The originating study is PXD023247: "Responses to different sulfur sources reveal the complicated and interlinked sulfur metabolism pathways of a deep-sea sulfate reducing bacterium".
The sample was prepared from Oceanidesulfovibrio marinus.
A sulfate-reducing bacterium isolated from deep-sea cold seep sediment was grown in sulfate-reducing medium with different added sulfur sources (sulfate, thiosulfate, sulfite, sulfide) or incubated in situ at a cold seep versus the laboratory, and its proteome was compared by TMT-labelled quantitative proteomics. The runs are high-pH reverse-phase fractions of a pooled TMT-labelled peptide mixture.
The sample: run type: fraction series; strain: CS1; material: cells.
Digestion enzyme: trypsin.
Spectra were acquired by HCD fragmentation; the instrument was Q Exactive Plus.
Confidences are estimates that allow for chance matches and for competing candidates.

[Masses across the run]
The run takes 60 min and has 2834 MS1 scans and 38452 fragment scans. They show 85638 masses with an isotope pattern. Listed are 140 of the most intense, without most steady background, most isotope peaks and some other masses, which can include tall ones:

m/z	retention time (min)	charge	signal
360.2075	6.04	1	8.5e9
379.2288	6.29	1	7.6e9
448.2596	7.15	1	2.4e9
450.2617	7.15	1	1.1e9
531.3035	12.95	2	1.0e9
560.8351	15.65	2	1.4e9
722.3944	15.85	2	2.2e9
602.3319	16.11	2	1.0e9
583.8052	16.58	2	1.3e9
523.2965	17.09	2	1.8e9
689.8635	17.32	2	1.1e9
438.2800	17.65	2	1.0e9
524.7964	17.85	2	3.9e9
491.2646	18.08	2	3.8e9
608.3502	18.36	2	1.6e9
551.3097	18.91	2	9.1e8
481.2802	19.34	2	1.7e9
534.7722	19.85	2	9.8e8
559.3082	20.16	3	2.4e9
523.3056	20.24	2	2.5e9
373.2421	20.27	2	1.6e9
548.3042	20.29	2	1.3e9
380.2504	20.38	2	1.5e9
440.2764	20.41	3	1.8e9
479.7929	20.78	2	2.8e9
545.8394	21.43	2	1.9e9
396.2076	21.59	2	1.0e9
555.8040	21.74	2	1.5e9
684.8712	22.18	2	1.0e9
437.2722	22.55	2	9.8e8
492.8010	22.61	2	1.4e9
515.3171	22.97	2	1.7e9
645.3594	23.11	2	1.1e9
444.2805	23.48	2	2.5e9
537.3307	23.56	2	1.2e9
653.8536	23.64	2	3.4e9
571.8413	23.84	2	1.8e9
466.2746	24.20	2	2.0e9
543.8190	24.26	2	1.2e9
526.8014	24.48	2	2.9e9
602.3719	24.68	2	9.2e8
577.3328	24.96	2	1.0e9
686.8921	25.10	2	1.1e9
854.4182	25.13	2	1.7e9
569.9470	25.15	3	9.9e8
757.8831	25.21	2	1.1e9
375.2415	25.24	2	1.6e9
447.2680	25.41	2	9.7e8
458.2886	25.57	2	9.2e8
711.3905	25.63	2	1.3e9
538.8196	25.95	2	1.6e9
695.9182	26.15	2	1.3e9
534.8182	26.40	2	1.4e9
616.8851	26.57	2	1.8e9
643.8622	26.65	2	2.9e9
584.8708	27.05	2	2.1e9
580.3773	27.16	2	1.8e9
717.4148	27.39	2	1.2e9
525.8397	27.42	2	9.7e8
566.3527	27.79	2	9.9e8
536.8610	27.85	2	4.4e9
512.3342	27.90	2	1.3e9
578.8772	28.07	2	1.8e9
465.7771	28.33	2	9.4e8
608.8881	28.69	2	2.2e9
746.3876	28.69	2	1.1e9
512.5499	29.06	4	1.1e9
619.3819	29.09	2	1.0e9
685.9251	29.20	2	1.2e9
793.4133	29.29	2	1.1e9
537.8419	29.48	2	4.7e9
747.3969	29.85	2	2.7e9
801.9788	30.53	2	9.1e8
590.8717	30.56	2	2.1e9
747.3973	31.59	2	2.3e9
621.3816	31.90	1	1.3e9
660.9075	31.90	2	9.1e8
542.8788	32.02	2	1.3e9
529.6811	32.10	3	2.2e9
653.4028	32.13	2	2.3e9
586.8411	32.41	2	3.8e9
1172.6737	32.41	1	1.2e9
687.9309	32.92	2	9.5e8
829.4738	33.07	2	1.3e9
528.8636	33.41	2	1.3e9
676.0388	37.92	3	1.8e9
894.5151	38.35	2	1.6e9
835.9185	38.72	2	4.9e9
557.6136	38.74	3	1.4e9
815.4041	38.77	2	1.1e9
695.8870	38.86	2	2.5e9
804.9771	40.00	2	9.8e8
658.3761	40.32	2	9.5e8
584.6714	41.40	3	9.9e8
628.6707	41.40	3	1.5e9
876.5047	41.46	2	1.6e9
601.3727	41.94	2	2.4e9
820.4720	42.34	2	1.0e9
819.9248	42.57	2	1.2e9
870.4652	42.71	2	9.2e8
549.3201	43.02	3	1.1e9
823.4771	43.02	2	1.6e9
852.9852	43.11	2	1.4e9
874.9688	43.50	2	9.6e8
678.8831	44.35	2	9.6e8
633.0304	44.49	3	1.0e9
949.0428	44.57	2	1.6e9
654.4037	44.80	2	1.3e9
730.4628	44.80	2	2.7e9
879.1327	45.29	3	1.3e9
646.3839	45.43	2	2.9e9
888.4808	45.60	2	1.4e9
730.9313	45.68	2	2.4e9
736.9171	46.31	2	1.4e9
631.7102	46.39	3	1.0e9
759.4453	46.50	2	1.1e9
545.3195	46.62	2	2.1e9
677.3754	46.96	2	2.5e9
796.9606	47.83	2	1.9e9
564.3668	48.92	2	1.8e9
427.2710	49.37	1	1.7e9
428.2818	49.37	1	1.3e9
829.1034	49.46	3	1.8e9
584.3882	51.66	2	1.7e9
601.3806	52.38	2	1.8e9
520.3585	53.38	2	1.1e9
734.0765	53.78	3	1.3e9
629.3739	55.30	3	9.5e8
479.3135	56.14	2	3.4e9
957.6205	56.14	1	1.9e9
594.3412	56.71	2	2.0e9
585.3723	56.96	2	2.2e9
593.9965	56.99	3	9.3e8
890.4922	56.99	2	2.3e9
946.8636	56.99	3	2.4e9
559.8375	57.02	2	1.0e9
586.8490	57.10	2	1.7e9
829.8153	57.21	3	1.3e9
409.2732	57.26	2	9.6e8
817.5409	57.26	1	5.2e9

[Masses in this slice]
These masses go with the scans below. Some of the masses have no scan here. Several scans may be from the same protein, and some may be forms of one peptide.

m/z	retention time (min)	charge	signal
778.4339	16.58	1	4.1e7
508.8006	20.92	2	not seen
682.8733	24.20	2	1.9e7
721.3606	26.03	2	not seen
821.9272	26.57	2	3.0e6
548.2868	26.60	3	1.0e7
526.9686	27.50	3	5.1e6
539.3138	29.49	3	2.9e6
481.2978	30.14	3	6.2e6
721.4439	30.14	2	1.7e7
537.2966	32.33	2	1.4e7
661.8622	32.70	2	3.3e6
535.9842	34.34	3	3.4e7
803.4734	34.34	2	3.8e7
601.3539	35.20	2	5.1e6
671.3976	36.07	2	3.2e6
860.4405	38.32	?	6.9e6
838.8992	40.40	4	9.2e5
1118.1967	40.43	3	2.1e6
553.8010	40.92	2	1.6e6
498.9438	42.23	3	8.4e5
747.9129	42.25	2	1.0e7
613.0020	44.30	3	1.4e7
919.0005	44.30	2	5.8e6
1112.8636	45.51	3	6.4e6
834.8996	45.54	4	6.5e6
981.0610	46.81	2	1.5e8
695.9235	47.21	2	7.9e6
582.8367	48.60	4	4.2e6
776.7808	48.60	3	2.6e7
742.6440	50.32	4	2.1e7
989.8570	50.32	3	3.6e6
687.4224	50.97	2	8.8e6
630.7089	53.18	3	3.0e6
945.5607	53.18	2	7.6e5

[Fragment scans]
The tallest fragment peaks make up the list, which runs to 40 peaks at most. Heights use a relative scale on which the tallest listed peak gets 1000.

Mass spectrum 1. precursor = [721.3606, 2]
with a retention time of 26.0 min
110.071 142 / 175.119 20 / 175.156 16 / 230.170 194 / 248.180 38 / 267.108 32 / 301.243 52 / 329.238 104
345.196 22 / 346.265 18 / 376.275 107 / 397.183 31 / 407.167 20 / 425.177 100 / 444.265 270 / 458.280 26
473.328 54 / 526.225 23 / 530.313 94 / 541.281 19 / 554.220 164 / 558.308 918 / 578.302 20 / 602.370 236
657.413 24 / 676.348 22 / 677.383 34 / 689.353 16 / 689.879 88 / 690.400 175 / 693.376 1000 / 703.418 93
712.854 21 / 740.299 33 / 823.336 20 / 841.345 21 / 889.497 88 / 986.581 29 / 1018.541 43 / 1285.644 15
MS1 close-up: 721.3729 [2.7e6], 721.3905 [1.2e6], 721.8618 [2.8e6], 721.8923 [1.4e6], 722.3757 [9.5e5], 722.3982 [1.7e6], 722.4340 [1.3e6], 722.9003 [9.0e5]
Proposed sequence: no confident match

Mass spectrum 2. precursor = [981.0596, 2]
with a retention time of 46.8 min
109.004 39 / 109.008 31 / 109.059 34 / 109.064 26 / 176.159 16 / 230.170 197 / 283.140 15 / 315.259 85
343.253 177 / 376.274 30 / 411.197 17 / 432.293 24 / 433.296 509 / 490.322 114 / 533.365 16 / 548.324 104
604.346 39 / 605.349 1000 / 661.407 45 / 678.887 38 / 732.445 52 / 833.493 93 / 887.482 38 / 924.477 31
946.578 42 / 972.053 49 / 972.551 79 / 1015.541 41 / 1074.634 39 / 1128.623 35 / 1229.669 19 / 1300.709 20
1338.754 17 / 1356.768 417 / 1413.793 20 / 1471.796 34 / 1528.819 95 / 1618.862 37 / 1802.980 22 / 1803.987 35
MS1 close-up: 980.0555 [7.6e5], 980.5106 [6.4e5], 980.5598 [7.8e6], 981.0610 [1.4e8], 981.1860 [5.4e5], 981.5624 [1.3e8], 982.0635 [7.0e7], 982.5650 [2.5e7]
Proposed sequence: unknown

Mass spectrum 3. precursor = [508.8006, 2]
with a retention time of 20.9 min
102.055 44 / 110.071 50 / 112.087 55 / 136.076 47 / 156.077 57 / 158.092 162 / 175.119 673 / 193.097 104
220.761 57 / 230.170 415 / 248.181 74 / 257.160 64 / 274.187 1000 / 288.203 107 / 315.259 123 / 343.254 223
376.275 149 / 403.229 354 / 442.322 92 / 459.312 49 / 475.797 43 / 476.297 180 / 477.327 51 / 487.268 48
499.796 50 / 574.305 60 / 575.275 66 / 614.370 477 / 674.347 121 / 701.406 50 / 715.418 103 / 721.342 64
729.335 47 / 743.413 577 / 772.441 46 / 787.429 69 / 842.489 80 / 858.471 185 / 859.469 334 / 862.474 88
Proposed sequence: (tmt)-IVGDEVR
Probability: 0.98
Fragment annotation:
y1: 175.119
y2: 274.187
y3: 403.229
y5: 575.275
y6: 674.347
b1: 343.254
b2: 442.322
b4: 614.370
b5: 743.413
b6: 842.489
y1-NH3: 158.092
y2-NH3: 257.160
a1: 315.259
a5: 715.418
precursor-H2O(2+): 499.796
imm(E): 102.055
imm(R-NH3): 112.087
whole tag: 230.170

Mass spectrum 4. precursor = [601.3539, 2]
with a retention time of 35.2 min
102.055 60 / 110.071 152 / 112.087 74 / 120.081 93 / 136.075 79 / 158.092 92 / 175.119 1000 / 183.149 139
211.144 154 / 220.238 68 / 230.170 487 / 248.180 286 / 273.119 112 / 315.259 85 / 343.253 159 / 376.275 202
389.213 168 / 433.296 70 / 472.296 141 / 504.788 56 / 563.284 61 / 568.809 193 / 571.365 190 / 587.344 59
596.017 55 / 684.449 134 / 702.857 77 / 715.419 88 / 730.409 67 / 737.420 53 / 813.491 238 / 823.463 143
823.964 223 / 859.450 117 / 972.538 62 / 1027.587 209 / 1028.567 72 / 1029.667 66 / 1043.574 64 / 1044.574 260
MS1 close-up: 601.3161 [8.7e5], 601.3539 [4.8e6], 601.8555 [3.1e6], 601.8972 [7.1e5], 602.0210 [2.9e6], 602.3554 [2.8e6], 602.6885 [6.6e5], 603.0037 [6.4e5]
Proposed sequence: (tmt)-IEVIEVDR
Probability: 0.99
Fragment annotation:
y1: 175.119
y3: 389.213
y6: 730.409
y7: 859.450
b1: 343.253
b2: 472.296
b3: 571.365
b4: 684.449
b5: 813.491
b7: 1027.587
y1-NH3: 158.092
y2-NH3: 273.119
a1: 315.259
imm(E): 102.055
imm(R-NH3): 112.087
whole tag: 230.170

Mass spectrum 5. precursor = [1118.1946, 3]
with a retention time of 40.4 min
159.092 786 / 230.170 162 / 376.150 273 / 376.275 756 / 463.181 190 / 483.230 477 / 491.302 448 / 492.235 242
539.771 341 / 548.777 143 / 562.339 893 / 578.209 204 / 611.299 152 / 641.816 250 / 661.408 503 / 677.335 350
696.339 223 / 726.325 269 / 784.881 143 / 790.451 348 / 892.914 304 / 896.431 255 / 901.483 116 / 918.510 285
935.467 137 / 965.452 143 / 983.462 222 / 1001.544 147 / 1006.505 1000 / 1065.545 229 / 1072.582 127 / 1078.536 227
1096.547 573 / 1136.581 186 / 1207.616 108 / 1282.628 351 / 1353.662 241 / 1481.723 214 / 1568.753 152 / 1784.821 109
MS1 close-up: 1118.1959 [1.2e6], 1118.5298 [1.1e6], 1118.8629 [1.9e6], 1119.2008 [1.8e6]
Proposed sequence: (tmt)-HEDDGLSLWAQSPYDSDAAM(ox)QEVADK(tmt)
Probability: 0.99
Fragment annotation:
y1: 376.275
y2: 491.302
y3: 562.339
y4: 661.408
y5: 790.451
y6: 918.510
y7: 1065.545
y8: 1136.581
y9: 1207.616
y14: 1784.821
y14(2+): 892.914
b3: 611.299
b4: 726.325
b6: 896.431
b7: 983.462
b7(2+): 492.235
b8: 1096.547
b8(2+): 548.777
b9: 1282.628
b9(2+): 641.816
b10: 1353.662
b10(2+): 677.335
b11: 1481.723
b12: 1568.753
b12(2+): 784.881
y6-NH3: 901.483
y7-CH4SO: 1001.544
y8-CH4SO: 1072.582
y11-H2O(2+): 696.339
b7-H2O: 965.452
b7-H2O(2+): 483.230
b8-H2O: 1078.536
b8-H2O(2+): 539.771
internal-PYD: 376.150
internal-SPYD: 463.181
internal-PYDSD: 578.209
imm(W): 159.092
whole tag: 230.170

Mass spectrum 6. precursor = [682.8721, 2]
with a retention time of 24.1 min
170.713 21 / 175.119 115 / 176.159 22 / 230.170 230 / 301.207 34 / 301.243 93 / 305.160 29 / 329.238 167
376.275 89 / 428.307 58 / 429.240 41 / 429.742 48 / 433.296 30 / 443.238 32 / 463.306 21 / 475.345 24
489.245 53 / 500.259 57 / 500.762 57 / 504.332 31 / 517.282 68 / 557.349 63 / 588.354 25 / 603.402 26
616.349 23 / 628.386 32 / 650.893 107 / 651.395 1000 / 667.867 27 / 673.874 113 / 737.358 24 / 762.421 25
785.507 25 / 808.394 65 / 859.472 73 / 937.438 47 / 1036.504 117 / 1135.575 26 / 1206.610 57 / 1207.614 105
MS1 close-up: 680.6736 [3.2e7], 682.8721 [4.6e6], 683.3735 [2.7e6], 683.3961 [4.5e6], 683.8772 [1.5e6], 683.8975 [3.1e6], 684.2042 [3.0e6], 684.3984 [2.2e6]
Proposed sequence: (tmt)-VVEASGSPSFR
Probability: 0.99
Fragment annotation:
y1: 175.119
y7: 737.358
y8: 808.394
y9: 937.438
y10: 1036.504
b1: 329.238
b2: 428.307
b3: 557.349
b4: 628.386
b7: 859.472
y2-NH3: 305.160
y4-NH3: 489.245
a1: 301.243
whole tag: 230.170
Another precursor seems to contribute: (tmt)-ATDVM(ox)VAGK(tmt)/2 at m/z 683.39, with y1 376.275, y2 433.296, y3 504.332, b3 517.282, y4 603.402, b4 616.349

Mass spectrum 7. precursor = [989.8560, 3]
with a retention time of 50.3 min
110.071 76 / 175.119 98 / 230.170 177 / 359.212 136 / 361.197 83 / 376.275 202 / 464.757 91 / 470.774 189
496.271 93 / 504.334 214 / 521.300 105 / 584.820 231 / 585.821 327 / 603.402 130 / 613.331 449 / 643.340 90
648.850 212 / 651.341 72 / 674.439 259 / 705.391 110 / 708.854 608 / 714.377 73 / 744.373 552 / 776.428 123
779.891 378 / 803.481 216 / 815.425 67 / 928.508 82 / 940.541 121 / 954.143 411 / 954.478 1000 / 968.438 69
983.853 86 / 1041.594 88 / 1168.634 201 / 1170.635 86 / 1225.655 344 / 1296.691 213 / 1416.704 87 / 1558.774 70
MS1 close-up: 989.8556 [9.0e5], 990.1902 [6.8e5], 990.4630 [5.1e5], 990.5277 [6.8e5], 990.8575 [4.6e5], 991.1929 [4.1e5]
Proposed sequence: (tmt)-EHFATLLEMDAALAGPMHEAVQK(tmt)
Probability: 0.99
Fragment annotation:
y1: 376.275
y2: 504.334
y3: 603.402
y4: 674.439
y5: 803.481
y6: 940.541
y6(2+): 470.774
y8: 1168.634
y8(2+): 584.820
y9: 1225.655
y9(2+): 613.331
y10: 1296.691
y10(2+): 648.850
y11(2+): 705.391
y13(2+): 776.428
b1: 359.212
b2: 496.271
b3: 643.340
b4: 714.377
b5: 815.425
b6: 928.508
b6(2+): 464.757
b7: 1041.594
b7(2+): 521.300
b8: 1170.635
b8(2+): 585.821
b9(2+): 651.341
b10: 1416.704
b10(2+): 708.854
b11(2+): 744.373
b12: 1558.774
b12(2+): 779.891
precursor-H2O(3+): 983.853
imm(H): 110.071
whole tag: 230.170

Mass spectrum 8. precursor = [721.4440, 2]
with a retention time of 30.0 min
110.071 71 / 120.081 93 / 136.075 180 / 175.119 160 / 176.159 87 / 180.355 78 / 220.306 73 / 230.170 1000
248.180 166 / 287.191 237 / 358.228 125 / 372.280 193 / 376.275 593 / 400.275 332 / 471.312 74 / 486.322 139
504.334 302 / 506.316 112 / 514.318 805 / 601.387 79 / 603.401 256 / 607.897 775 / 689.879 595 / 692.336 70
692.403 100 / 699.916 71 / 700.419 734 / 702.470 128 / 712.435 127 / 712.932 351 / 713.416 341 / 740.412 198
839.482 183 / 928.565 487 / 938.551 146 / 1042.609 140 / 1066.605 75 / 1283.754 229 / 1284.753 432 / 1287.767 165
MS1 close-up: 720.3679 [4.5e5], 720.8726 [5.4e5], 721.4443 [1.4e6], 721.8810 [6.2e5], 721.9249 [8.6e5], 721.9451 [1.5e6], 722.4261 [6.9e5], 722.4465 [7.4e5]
Proposed sequence: (tmt)-GLNPEVVQK(tmt)
Probability: 0.99
Fragment annotation:
y1: 376.275
y2: 504.334
y3: 603.401
y4: 702.470
y6: 928.565
y7: 1042.609
b1: 287.191
b2: 400.275
b3: 514.318
b5: 740.412
b6: 839.482
b7: 938.551
b8: 1066.605
a2: 372.280
a3: 486.322
precursor-H2O(2+): 712.435
precursor-NH3(2+): 712.932
whole tag: 230.170

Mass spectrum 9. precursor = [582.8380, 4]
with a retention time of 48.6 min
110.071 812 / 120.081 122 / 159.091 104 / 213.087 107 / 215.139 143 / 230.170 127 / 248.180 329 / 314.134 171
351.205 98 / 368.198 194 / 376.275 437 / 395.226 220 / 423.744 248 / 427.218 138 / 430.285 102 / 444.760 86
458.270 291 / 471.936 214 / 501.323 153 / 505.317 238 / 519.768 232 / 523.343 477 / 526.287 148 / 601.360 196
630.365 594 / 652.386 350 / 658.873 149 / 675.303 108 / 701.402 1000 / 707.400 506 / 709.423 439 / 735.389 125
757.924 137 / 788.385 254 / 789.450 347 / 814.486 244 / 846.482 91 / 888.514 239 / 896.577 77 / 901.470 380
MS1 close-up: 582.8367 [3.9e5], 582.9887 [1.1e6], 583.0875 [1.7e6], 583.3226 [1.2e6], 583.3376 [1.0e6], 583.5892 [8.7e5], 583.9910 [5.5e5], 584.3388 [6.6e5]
Proposed sequence: (tmt)-TVAEAITPDTLVVHFEK(tmt)
Probability: 0.99
Fragment annotation:
y1: 376.275
y2: 505.317
y3: 652.386
y4: 789.450
y4(2+): 395.226
y5: 888.514
y5(2+): 444.760
y8(2+): 601.360
y9(2+): 658.873
y10(2+): 707.400
y10(3+): 471.936
y11(2+): 757.924
b2: 430.285
b3: 501.323
b4: 630.365
b5: 701.402
b6: 814.486
internal-PD: 213.087
internal-IT: 215.139
internal-TPD: 314.134
internal-ITPD: 427.218
internal-PDTLV: 526.287
imm(H): 110.071
imm(F): 120.081
whole tag: 230.170

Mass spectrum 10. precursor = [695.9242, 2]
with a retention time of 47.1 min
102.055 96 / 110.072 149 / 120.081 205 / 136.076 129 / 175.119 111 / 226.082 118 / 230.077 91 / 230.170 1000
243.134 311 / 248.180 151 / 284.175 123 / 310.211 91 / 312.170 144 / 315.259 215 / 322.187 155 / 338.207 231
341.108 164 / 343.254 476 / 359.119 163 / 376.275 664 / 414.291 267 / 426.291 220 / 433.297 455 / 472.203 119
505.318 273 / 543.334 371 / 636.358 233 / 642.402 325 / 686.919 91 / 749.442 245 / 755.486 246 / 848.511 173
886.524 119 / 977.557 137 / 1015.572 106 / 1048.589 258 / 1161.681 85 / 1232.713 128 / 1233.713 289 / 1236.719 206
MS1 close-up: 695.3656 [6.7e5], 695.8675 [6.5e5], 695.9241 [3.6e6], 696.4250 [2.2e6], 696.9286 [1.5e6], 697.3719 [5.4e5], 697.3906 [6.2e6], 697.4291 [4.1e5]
Proposed sequence: (tmt)-LAEVLMEK(tmt)
Probability: 0.99
Fragment annotation:
y1: 376.275
y2: 505.318
y3: 636.358
y4: 749.442
y5: 848.511
y6: 977.557
y7: 1048.589
b1: 343.254
b2: 414.291
b3: 543.334
b4: 642.402
b5: 755.486
b6: 886.524
b7: 1015.572
a1: 315.259
precursor-H2O(2+): 686.919
imm(E): 102.055
whole tag: 230.170

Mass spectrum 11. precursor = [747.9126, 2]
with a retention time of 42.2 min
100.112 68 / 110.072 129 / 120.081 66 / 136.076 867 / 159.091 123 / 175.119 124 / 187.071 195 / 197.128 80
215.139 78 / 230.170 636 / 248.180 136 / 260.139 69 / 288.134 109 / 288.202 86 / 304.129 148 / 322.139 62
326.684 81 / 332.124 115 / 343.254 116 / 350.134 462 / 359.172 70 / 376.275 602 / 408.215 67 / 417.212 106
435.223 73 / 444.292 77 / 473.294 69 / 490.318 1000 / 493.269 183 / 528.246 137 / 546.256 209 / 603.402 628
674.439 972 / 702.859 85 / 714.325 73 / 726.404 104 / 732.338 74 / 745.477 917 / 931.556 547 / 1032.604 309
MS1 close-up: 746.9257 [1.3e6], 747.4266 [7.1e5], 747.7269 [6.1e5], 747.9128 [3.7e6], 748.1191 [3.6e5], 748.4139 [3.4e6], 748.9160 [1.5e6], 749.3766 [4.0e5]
Proposed sequence: EGYLTWAAINK(tmt)
Probability: 0.99
Fragment annotation:
y1: 376.275
y2: 490.318
y3: 603.402
y4: 674.439
y5: 745.477
y6: 931.556
y7: 1032.604
b2: 187.071
b3: 350.134
y2-NH3: 473.294
b3-H2O: 332.124
b5-H2O: 546.256
b6-H2O: 732.338
a3: 322.139
internal-LT-H2O: 197.128
internal-LT: 215.139
internal-TW-CO: 260.139
internal-TW: 288.134
internal-TWA: 359.172
internal-GYLT: 435.223
imm(Y): 136.076
imm(W): 159.091
whole tag: 230.170

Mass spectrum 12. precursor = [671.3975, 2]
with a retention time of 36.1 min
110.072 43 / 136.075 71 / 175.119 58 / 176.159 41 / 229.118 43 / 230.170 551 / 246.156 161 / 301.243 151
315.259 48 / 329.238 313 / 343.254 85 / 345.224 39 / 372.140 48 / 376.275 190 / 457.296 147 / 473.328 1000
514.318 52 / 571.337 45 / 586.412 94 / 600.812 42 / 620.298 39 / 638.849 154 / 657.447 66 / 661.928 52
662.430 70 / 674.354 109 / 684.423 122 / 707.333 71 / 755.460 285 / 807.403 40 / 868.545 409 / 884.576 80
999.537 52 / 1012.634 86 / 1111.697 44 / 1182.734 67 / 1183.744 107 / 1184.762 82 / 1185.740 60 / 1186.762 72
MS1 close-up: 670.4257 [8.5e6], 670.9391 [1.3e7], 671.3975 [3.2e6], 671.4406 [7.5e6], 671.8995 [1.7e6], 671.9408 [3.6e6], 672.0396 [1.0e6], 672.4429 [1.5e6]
Proposed sequence: (tmt)-IYVETMK(tmt)
Probability: 0.45
Other contenders: (tmt)-IGNNLNQIAR (0.10)
The fragments do not clearly separate these candidates.
Fragment annotation under the best match:
y1: 376.275
y6: 999.537
b1: 343.254
a1: 315.259
imm(Y): 136.075
whole tag: 230.170
Another precursor seems to contribute: (tmt)-VQGGLAIPK(tmt)/2 at m/z 670.94, with b2 457.296, y2 473.328, b3 514.318, b4 571.337, y3 586.412, y4 657.447, b5 684.423, b6 755.460, b7 868.545, y7 884.576, y8 1012.634

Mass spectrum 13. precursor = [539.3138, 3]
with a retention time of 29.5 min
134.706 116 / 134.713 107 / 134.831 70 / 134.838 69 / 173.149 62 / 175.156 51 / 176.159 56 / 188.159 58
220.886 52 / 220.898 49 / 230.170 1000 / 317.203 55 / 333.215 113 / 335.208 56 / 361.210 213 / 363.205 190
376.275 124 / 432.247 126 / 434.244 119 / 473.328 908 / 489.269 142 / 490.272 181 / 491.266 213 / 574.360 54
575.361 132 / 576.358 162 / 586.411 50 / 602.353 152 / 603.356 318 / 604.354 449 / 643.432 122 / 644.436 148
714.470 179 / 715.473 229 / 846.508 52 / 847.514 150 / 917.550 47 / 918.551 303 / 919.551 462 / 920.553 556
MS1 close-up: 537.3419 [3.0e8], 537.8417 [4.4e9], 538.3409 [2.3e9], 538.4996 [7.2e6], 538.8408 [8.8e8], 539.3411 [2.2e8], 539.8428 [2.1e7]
Proposed sequence: no reliable match

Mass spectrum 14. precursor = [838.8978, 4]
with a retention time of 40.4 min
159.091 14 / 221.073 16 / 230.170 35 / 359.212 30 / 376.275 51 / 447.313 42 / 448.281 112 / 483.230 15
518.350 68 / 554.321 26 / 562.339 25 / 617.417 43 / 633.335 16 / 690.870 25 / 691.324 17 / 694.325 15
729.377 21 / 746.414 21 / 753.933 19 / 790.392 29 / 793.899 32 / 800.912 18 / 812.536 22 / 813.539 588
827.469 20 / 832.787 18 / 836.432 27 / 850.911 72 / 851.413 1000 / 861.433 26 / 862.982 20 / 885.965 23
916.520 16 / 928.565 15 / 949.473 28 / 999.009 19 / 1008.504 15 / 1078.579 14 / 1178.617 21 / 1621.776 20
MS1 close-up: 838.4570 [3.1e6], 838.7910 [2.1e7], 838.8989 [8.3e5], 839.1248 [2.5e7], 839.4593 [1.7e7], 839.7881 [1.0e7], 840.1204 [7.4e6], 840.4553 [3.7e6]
Proposed sequence: (tmt)-HEDDGLSLWAQSPYDSDAAM(ox)QEVADK(tmt)
Probability: 0.60
Fragment annotation:
y1: 376.275
y3: 562.339
b7-H2O(2+): 483.230
imm(W): 159.091
whole tag: 230.170

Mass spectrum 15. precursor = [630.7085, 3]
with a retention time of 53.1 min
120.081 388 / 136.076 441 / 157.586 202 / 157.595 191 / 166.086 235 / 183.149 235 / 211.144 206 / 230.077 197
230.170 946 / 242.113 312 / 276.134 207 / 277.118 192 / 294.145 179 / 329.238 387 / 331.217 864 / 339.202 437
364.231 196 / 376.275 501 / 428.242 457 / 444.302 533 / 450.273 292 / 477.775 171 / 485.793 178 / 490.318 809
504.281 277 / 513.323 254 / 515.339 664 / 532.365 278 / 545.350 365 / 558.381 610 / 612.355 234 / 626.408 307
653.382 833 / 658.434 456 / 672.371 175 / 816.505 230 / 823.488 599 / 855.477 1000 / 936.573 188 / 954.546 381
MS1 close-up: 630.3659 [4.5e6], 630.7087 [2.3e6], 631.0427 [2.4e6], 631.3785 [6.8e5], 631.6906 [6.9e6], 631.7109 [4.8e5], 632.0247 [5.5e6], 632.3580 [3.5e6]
Proposed sequence: (tmt)-VPSLNDVIGLYNK(tmt)
Probability: 0.99
Fragment annotation:
y1: 376.275
y2: 490.318
y3: 653.382
y5: 823.488
y6: 936.573
b1: 329.238
b3: 513.323
b4: 626.408
b6: 855.477
b7: 954.546
imm(Y): 136.076
whole tag: 230.170

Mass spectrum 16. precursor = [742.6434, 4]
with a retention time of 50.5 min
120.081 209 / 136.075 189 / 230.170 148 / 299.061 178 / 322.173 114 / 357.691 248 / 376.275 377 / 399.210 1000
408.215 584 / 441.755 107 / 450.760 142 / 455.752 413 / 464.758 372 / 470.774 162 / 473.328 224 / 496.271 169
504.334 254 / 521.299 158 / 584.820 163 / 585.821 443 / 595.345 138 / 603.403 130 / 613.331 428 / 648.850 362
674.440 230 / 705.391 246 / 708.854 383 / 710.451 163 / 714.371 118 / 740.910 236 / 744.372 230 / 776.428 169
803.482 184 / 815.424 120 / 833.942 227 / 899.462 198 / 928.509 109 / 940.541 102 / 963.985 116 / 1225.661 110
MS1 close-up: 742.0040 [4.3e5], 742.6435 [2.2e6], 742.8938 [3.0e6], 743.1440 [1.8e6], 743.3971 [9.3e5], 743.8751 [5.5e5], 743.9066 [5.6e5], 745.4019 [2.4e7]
Same neutral mass as scan 7, at another charge and at about the same time. The peaks in common include scan 7's y6, y6(2+), y8(2+), y9, y9(2+), y10(2+), y11(2+) and y13(2+).
Proposed sequence: (tmt)-EHFATLLEMDAALAGPMHEAVQK(tmt)
Probability: 0.99
Fragment annotation:
y1: 376.275
y2: 504.334
y3: 603.403
y4: 674.440
y5: 803.482
y6: 940.541
y6(2+): 470.774
y8(2+): 584.820
y9: 1225.661
y9(2+): 613.331
y10(2+): 648.850
y11(2+): 705.391
y12(2+): 740.910
y13(2+): 776.428
y14(2+): 833.942
y15(2+): 899.462
y16(2+): 963.985
b2: 496.271
b3(2+): 322.173
b4: 714.371
b4(2+): 357.691
b5: 815.424
b5(2+): 408.215
b6: 928.509
b6(2+): 464.758
b7(2+): 521.299
b8(2+): 585.821
b10(2+): 708.854
b11(2+): 744.372
b5-H2O(2+): 399.210
b6-H2O(2+): 455.752
imm(F): 120.081
whole tag: 230.170

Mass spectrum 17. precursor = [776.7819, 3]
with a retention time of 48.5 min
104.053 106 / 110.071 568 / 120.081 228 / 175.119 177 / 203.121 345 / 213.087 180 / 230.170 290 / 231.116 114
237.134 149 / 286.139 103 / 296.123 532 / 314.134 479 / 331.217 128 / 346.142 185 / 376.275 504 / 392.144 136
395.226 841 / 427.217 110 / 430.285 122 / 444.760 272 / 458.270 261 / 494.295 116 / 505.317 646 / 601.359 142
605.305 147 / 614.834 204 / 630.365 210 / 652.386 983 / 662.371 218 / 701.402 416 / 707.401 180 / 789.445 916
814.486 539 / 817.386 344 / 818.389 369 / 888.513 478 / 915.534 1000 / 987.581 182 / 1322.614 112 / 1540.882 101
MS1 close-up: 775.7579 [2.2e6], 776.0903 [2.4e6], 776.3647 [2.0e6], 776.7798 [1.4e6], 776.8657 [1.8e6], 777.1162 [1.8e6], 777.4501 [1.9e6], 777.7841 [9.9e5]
Same neutral mass as scan 9, in a different charge state and at about the same time. Shared peaks include that scan's y2, y3, y4, y4(2+), y5, y5(2+), y8(2+) and y10(2+).
Proposed sequence: (tmt)-TVAEAITPDTLVVHFEK(tmt)
Probability: 0.99
Fragment annotation:
y1: 376.275
y2: 505.317
y3: 652.386
y4: 789.445
y4(2+): 395.226
y5: 888.513
y5(2+): 444.760
y6: 987.581
y6(2+): 494.295
y8(2+): 601.359
y10(2+): 707.401
b1: 331.217
b2: 430.285
b4: 630.365
b5: 701.402
b6: 814.486
b7: 915.534
internal-PD: 213.087
internal-VH: 237.134
internal-TPD-H2O: 296.123
internal-TPD: 314.134
internal-ITPD: 427.217
imm(H): 110.071
imm(F): 120.081
whole tag: 230.170

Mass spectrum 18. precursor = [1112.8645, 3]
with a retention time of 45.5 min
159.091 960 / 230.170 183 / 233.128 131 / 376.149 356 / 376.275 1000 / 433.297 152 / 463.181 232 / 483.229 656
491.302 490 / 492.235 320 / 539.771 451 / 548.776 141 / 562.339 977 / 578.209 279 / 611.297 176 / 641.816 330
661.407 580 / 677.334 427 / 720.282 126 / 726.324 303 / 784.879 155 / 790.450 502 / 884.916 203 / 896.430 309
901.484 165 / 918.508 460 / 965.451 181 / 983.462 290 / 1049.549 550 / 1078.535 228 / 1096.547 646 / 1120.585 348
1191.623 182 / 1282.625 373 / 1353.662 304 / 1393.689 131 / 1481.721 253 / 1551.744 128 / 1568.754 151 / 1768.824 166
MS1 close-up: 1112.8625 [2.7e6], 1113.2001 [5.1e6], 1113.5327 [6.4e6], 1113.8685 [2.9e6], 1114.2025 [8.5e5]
Compared with scan 5, the neutral mass is about 15.99 Da lighter. The peaks in common include that scan's b12, b12(2+), y1, y2, y3, y4, y5 and y6. Shifted by that mass, divided by the ion's charge: scan 5's y7 to 1049.549, y8 to 1120.585, y9 to 1191.623, y14 to 1768.824, y14(2+) to 884.916.
Proposed sequence: (tmt)-HEDDGLSLWAQSPYDSDAAMQEVADK(tmt)
Probability: 0.99
Fragment annotation:
y1: 376.275
y2: 491.302
y3: 562.339
y4: 661.407
y5: 790.450
y6: 918.508
y7: 1049.549
y8: 1120.585
y9: 1191.623
y11: 1393.689
y14: 1768.824
y14(2+): 884.916
b3: 611.297
b4: 726.324
b6: 896.430
b7: 983.462
b7(2+): 492.235
b8: 1096.547
b8(2+): 548.776
b9: 1282.625
b9(2+): 641.816
b10: 1353.662
b10(2+): 677.334
b11: 1481.721
b12: 1568.754
b12(2+): 784.879
y6-NH3: 901.484
b7-H2O: 965.451
b7-H2O(2+): 483.229
b8-H2O: 1078.535
b8-H2O(2+): 539.771
internal-PYD: 376.149
internal-SPYD: 463.181
internal-PYDSD: 578.209
imm(W): 159.091
whole tag: 230.170

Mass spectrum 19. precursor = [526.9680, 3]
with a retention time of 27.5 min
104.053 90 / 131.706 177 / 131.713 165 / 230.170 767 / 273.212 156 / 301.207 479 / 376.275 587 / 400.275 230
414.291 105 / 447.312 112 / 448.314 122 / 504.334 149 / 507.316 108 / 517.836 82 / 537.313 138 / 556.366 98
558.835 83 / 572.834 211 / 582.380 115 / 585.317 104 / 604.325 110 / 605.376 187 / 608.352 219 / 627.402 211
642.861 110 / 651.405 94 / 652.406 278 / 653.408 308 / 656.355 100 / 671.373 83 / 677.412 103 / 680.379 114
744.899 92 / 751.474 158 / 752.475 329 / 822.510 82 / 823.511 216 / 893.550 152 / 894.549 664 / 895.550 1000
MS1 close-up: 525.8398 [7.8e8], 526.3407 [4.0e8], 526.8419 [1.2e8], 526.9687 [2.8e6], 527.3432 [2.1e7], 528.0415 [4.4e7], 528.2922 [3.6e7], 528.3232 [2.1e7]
Proposed sequence: (tmt)-IAAAAM(ox)EATGAK(tmt)
Probability: 0.98
Fragment annotation:
y1: 376.275
y2: 447.312
y3: 504.334
y4: 605.376
b2: 414.291
b4: 556.366
b5: 627.402
imm(M): 104.053
whole tag: 230.170

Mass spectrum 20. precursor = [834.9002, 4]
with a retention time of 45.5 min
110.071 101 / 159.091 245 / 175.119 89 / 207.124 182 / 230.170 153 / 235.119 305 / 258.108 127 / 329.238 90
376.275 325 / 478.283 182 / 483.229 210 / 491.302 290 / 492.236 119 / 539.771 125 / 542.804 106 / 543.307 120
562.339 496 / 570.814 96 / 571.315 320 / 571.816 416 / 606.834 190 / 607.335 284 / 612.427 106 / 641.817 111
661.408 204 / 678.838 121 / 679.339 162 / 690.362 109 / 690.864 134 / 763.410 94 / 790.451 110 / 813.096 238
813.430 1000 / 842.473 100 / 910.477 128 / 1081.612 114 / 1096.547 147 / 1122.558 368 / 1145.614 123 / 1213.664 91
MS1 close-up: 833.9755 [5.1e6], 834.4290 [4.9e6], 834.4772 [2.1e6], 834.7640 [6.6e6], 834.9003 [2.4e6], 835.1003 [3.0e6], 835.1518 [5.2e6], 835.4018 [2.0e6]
Same neutral mass as scan 18, in a different charge state and at about the same time. Recurring here: that scan's b7(2+), b8, b9(2+), y1, y2, y3, y4 and y5.
Proposed sequence: (tmt)-HEDDGLSLWAQSPYDSDAAMQEVADK(tmt)
Probability: 0.90
Fragment annotation:
y1: 376.275
y2: 491.302
y3: 562.339
y4: 661.408
y5: 790.451
b7(2+): 492.236
b8: 1096.547
b9(2+): 641.817
b7-H2O(2+): 483.229
b8-H2O(2+): 539.771
internal-DAA: 258.108
imm(H): 110.071
imm(W): 159.091
whole tag: 230.170
Another precursor seems to contribute: (tmt)-VLGIM(ox)QEEPHPDFPGVSTFR/3 at m/z 834.43, with y1 175.119, b4 612.427, y7 763.410, y8 910.477, y10 1122.558, b8 1145.614

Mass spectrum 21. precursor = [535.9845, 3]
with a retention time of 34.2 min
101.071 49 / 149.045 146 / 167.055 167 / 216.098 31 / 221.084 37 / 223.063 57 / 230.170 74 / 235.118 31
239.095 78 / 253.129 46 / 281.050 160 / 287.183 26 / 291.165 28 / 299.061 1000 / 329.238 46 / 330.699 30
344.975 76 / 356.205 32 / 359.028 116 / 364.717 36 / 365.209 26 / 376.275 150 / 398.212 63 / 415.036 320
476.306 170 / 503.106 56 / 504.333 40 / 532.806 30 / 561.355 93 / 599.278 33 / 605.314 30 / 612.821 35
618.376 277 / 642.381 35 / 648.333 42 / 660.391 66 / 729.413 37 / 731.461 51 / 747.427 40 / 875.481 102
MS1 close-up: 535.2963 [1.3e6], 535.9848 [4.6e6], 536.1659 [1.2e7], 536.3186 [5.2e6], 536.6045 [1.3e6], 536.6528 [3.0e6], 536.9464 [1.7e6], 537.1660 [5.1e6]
Proposed sequence: (tmt)-VFPSSQLGGQK(tmt)
Probability: 0.99
Fragment annotation:
y1: 376.275
y2: 504.333
y3: 561.355
y4: 618.376
y5: 731.461
b1: 329.238
b2: 476.306
b4: 660.391
b5: 747.427
b6: 875.481
b4-H2O: 642.381
b5-H2O: 729.413
imm(Q): 101.071
whole tag: 230.170

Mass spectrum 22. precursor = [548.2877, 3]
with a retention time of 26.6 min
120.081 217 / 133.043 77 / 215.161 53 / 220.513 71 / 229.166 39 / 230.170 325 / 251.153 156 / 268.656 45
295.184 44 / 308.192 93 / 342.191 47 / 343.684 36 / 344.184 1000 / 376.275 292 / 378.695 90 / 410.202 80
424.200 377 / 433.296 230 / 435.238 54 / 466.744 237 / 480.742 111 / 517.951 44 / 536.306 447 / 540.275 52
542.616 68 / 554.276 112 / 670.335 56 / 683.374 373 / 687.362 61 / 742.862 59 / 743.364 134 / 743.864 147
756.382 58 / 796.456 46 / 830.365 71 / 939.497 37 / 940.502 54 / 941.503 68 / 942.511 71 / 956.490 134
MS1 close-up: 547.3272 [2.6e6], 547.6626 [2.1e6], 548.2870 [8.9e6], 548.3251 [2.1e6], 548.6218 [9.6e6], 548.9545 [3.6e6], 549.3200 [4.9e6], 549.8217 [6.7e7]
Proposed sequence: (tmt)-RDADC(cam)IFC(cam)K(tmt)
Probability: 0.99
Fragment annotation:
y1: 376.275
y2: 536.306
y2(2+): 268.656
y3: 683.374
y3(2+): 342.191
y4: 796.456
y5: 956.490
b2(2+): 251.153
b4: 687.362
b4(2+): 344.184
b5(2+): 424.200
b6(2+): 480.742
b7(2+): 554.276
b4-NH3: 670.335
b5-NH3: 830.365
precursor-NH3(3+): 542.616
imm(F): 120.081
imm(C(cam)): 133.043
whole tag: 230.170

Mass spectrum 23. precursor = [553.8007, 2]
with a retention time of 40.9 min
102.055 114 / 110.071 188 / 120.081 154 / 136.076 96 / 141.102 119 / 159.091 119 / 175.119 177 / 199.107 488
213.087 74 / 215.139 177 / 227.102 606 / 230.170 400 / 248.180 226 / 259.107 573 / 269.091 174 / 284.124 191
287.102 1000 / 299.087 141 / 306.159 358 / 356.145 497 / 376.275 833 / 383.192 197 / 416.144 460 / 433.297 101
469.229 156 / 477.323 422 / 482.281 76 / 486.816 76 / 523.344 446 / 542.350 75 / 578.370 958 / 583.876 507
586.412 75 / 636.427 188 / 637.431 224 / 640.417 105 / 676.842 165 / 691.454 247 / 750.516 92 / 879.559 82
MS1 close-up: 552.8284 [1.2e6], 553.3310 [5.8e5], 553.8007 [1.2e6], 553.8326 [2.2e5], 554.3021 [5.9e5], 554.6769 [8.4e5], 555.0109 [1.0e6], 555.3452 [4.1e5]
Proposed sequence: not identified

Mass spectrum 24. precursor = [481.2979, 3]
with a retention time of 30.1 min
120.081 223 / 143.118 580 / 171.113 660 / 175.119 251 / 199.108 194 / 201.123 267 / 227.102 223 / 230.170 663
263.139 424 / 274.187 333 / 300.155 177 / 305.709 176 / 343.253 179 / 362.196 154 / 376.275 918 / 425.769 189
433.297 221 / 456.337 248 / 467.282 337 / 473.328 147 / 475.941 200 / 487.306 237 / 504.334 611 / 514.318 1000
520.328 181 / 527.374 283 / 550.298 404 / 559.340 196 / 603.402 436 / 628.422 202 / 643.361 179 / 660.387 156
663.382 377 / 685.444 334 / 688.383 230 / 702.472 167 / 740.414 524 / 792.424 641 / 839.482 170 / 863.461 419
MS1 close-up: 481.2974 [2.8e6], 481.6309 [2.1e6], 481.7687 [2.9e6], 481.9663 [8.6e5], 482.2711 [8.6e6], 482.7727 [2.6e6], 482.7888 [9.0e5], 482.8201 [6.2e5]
Same neutral mass as scan 8, at another charge and at about the same time. Recurring here: that scan's b3, b5, b6, y1, y2, y3 and y4.
Proposed sequence: (tmt)-GLNPEVVQK(tmt)
Probability: 0.98
Fragment annotation:
y1: 376.275
y2: 504.334
y3: 603.402
y4: 702.472
b3: 514.318
b5: 740.414
b6: 839.482
y2-NH3: 487.306
y4-NH3: 685.444
whole tag: 230.170

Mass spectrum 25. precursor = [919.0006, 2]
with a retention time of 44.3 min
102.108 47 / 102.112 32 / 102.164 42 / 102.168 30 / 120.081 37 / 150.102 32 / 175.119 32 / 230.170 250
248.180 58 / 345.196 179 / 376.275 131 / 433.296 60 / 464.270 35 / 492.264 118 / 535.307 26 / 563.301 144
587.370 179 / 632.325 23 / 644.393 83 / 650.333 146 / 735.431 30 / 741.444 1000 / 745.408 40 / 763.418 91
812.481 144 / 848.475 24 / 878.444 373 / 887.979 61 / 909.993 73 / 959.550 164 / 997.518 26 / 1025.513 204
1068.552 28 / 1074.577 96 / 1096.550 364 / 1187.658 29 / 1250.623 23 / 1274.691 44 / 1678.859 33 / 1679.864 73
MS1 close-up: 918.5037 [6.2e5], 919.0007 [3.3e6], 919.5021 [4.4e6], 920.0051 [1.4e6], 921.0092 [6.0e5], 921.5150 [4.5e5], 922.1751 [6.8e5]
Proposed sequence: (tmt)-DFASIDFAPGPGGK(tmt)
Probability: 0.99
Fragment annotation:
y1: 376.275
y2: 433.296
y4: 587.370
y5: 644.393
y6: 741.444
y7: 812.481
y8: 959.550
y9: 1074.577
y10: 1187.658
y11: 1274.691
b1: 345.196
b2: 492.264
b3: 563.301
b4: 650.333
b5: 763.418
b6: 878.444
b7: 1025.513
b8: 1096.550
b10: 1250.623
b4-H2O: 632.325
b5-H2O: 745.408
a2: 464.270
a3: 535.307
a7: 997.518
a8: 1068.552
precursor-H2O(2+): 909.993
imm(F): 120.081
whole tag: 230.170

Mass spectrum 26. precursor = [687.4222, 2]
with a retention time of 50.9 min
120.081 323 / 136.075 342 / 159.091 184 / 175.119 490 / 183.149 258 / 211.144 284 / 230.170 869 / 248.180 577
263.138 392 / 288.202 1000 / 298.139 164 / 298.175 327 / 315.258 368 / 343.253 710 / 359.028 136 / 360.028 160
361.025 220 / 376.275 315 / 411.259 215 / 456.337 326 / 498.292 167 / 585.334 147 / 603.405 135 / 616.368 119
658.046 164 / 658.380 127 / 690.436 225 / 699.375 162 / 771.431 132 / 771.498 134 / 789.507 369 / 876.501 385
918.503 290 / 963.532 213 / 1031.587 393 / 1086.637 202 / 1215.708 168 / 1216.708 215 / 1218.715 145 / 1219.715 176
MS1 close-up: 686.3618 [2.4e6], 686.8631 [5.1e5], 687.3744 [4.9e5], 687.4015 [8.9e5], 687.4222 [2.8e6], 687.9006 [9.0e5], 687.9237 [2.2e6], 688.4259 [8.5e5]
Proposed sequence: (tmt)-IIFSVPAEIR
Probability: 0.99
Fragment annotation:
y1: 175.119
y2: 288.202
y5: 585.334
y7: 771.431
y8: 918.503
y9: 1031.587
b1: 343.253
b2: 456.337
b3: 603.405
b4: 690.436
b5: 789.507
b8: 1086.637
b5-H2O: 771.498
a1: 315.258
internal-PAE: 298.139
imm(F): 120.081
whole tag: 230.170

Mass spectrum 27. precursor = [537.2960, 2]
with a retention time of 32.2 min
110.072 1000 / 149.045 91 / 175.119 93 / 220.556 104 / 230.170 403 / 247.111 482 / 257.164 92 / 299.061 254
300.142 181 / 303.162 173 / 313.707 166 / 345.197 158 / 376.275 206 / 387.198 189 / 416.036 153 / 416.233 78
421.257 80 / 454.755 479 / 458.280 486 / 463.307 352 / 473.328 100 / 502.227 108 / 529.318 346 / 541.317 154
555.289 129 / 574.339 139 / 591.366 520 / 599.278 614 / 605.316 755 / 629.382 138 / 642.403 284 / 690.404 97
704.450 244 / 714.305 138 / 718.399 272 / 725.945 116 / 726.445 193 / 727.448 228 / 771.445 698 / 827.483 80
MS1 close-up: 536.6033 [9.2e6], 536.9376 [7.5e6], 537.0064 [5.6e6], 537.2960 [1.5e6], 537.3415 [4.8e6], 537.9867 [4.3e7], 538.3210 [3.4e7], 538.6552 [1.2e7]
Proposed sequence: no reliable match

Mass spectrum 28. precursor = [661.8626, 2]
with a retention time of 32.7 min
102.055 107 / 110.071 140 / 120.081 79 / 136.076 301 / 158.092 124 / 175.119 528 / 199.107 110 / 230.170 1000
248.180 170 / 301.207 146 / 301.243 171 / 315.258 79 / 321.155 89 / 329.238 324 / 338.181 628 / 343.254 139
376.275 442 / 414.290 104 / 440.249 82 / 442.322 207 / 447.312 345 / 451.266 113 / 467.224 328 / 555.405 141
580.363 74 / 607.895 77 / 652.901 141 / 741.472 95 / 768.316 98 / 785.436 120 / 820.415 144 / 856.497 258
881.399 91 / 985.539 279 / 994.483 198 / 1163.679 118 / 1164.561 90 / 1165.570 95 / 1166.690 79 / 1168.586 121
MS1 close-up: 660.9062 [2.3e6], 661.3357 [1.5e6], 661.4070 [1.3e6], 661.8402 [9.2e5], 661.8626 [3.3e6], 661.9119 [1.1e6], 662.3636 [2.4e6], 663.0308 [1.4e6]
Proposed sequence: (tmt)-VLLGEDEYR
Probability: 0.99
Fragment annotation:
y1: 175.119
y2: 338.181
y3: 467.224
y6: 768.316
y7: 881.399
y8: 994.483
b1: 329.238
b2: 442.322
b3: 555.405
b5: 741.472
b6: 856.497
b7: 985.539
y1-NH3: 158.092
y2-NH3: 321.155
a1: 301.243
imm(E): 102.055
imm(Y): 136.076
whole tag: 230.170

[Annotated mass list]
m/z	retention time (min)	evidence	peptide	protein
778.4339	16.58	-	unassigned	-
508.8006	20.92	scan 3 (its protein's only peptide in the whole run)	(tmt)-IVGDEVR	ABC transporter ATP-binding protein (A0A6P1ZF24) (rests on one peptide)
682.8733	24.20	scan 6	(tmt)-VVEASGSPSFR	Phosphate/phosphite/phosphonate ABC transporter substrate-binding protein (A0ABX6NL18)
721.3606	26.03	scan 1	unassigned	-
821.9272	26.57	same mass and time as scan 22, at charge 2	(tmt)-RDADC(cam)IFC(cam)K(tmt)	HIT family protein (A0A6P1ZLZ5)
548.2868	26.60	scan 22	(tmt)-RDADC(cam)IFC(cam)K(tmt)	HIT family protein (A0A6P1ZLZ5)
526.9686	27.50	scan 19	(tmt)-IAAAAM(ox)EATGAK(tmt)	HIT family protein (A0A6P1ZLZ5)
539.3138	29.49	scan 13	unassigned	-
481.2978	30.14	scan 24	(tmt)-GLNPEVVQK(tmt)	Phosphate/phosphite/phosphonate ABC transporter substrate-binding protein (A0ABX6NL18)
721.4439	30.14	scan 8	(tmt)-GLNPEVVQK(tmt)	Phosphate/phosphite/phosphonate ABC transporter substrate-binding protein (A0ABX6NL18)
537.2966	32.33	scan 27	unassigned	-
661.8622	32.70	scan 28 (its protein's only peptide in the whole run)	(tmt)-VLLGEDEYR	AraC family transcriptional regulator (A0A6P1ZQU1) (rests on one peptide)
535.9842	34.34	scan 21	(tmt)-VFPSSQLGGQK(tmt)	DctP family TRAP transporter solute-binding subunit (A0ABX6NGM1)
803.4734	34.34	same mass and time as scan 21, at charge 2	(tmt)-VFPSSQLGGQK(tmt)	DctP family TRAP transporter solute-binding subunit (A0ABX6NGM1)
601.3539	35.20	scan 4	(tmt)-IEVIEVDR	DctP family TRAP transporter solute-binding subunit (A0ABX6NGM1)
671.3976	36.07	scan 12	(tmt)-IYVETMK(tmt) (only a guess)	DctP family TRAP transporter solute-binding subunit (A0ABX6NGM1), if the peptide is right
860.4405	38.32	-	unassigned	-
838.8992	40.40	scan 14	(tmt)-HEDDGLSLWAQSPYDSDAAM(ox)QEVADK(tmt) (uncertain)	HIT family protein (A0A6P1ZLZ5), if the peptide is right
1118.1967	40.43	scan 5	(tmt)-HEDDGLSLWAQSPYDSDAAM(ox)QEVADK(tmt)	HIT family protein (A0A6P1ZLZ5)
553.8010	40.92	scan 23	unassigned	-
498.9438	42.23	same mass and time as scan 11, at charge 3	EGYLTWAAINK(tmt)	tmk
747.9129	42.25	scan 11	EGYLTWAAINK(tmt)	tmk
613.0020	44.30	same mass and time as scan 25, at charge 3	(tmt)-DFASIDFAPGPGGK(tmt)	Phosphate/phosphite/phosphonate ABC transporter substrate-binding protein (A0ABX6NL18)
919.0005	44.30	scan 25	(tmt)-DFASIDFAPGPGGK(tmt)	Phosphate/phosphite/phosphonate ABC transporter substrate-binding protein (A0ABX6NL18)
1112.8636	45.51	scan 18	(tmt)-HEDDGLSLWAQSPYDSDAAMQEVADK(tmt)	HIT family protein (A0A6P1ZLZ5)
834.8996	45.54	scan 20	(tmt)-HEDDGLSLWAQSPYDSDAAMQEVADK(tmt)	HIT family protein (A0A6P1ZLZ5)
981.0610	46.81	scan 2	unassigned	-
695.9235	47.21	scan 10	(tmt)-LAEVLMEK(tmt)	tmk
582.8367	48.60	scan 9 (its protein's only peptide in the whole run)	(tmt)-TVAEAITPDTLVVHFEK(tmt)	DUF2156 domain-containing protein (A0A6P1ZKI3) (rests on one peptide)
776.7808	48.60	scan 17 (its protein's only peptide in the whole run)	(tmt)-TVAEAITPDTLVVHFEK(tmt)	DUF2156 domain-containing protein (A0A6P1ZKI3) (rests on one peptide)
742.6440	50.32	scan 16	(tmt)-EHFATLLEMDAALAGPMHEAVQK(tmt)	HIT family protein (A0A6P1ZLZ5)
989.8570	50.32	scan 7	(tmt)-EHFATLLEMDAALAGPMHEAVQK(tmt)	HIT family protein (A0A6P1ZLZ5)
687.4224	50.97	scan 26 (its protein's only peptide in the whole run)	(tmt)-IIFSVPAEIR	MFS transporter (A0A6P1ZFN3) (rests on one peptide)
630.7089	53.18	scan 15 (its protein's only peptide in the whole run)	(tmt)-VPSLNDVIGLYNK(tmt)	Alcohol dehydrogenase (A0A6P1ZHW3) (rests on one peptide)
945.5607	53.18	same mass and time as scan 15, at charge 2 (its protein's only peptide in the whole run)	(tmt)-VPSLNDVIGLYNK(tmt)	Alcohol dehydrogenase (A0A6P1ZHW3) (rests on one peptide)

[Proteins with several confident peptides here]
- Scans 4 and 21: 2 peptides of DctP family TRAP transporter solute-binding subunit (E8L03_07295, A0ABX6NGM1). These scans cover residues 62-72 and 286-293 of its 324 residues. Scan 12 may belong here too.
- Scans 5, 7, 16, 18, 19, 20 and 22: 4 peptides of HIT family protein (DQK91_03775, A0A6P1ZLZ5). These scans cover residues 3-11, 48-82 and 109-134 of its 141 residues. Scan 14 may belong here too.
- Scans 6, 8, 24 and 25: 3 peptides of Phosphate/phosphite/phosphonate ABC transporter substrate-binding protein (E8L03_16715, A0ABX6NL18). These scans cover residues 102-112, 161-174 and 228-236 of its 290 residues.
- Scans 10 and 11: 2 peptides of Thymidylate kinase (tmk, A0ABX6NF78). These scans cover residues 20-27 and 172-182 of its 214 residues.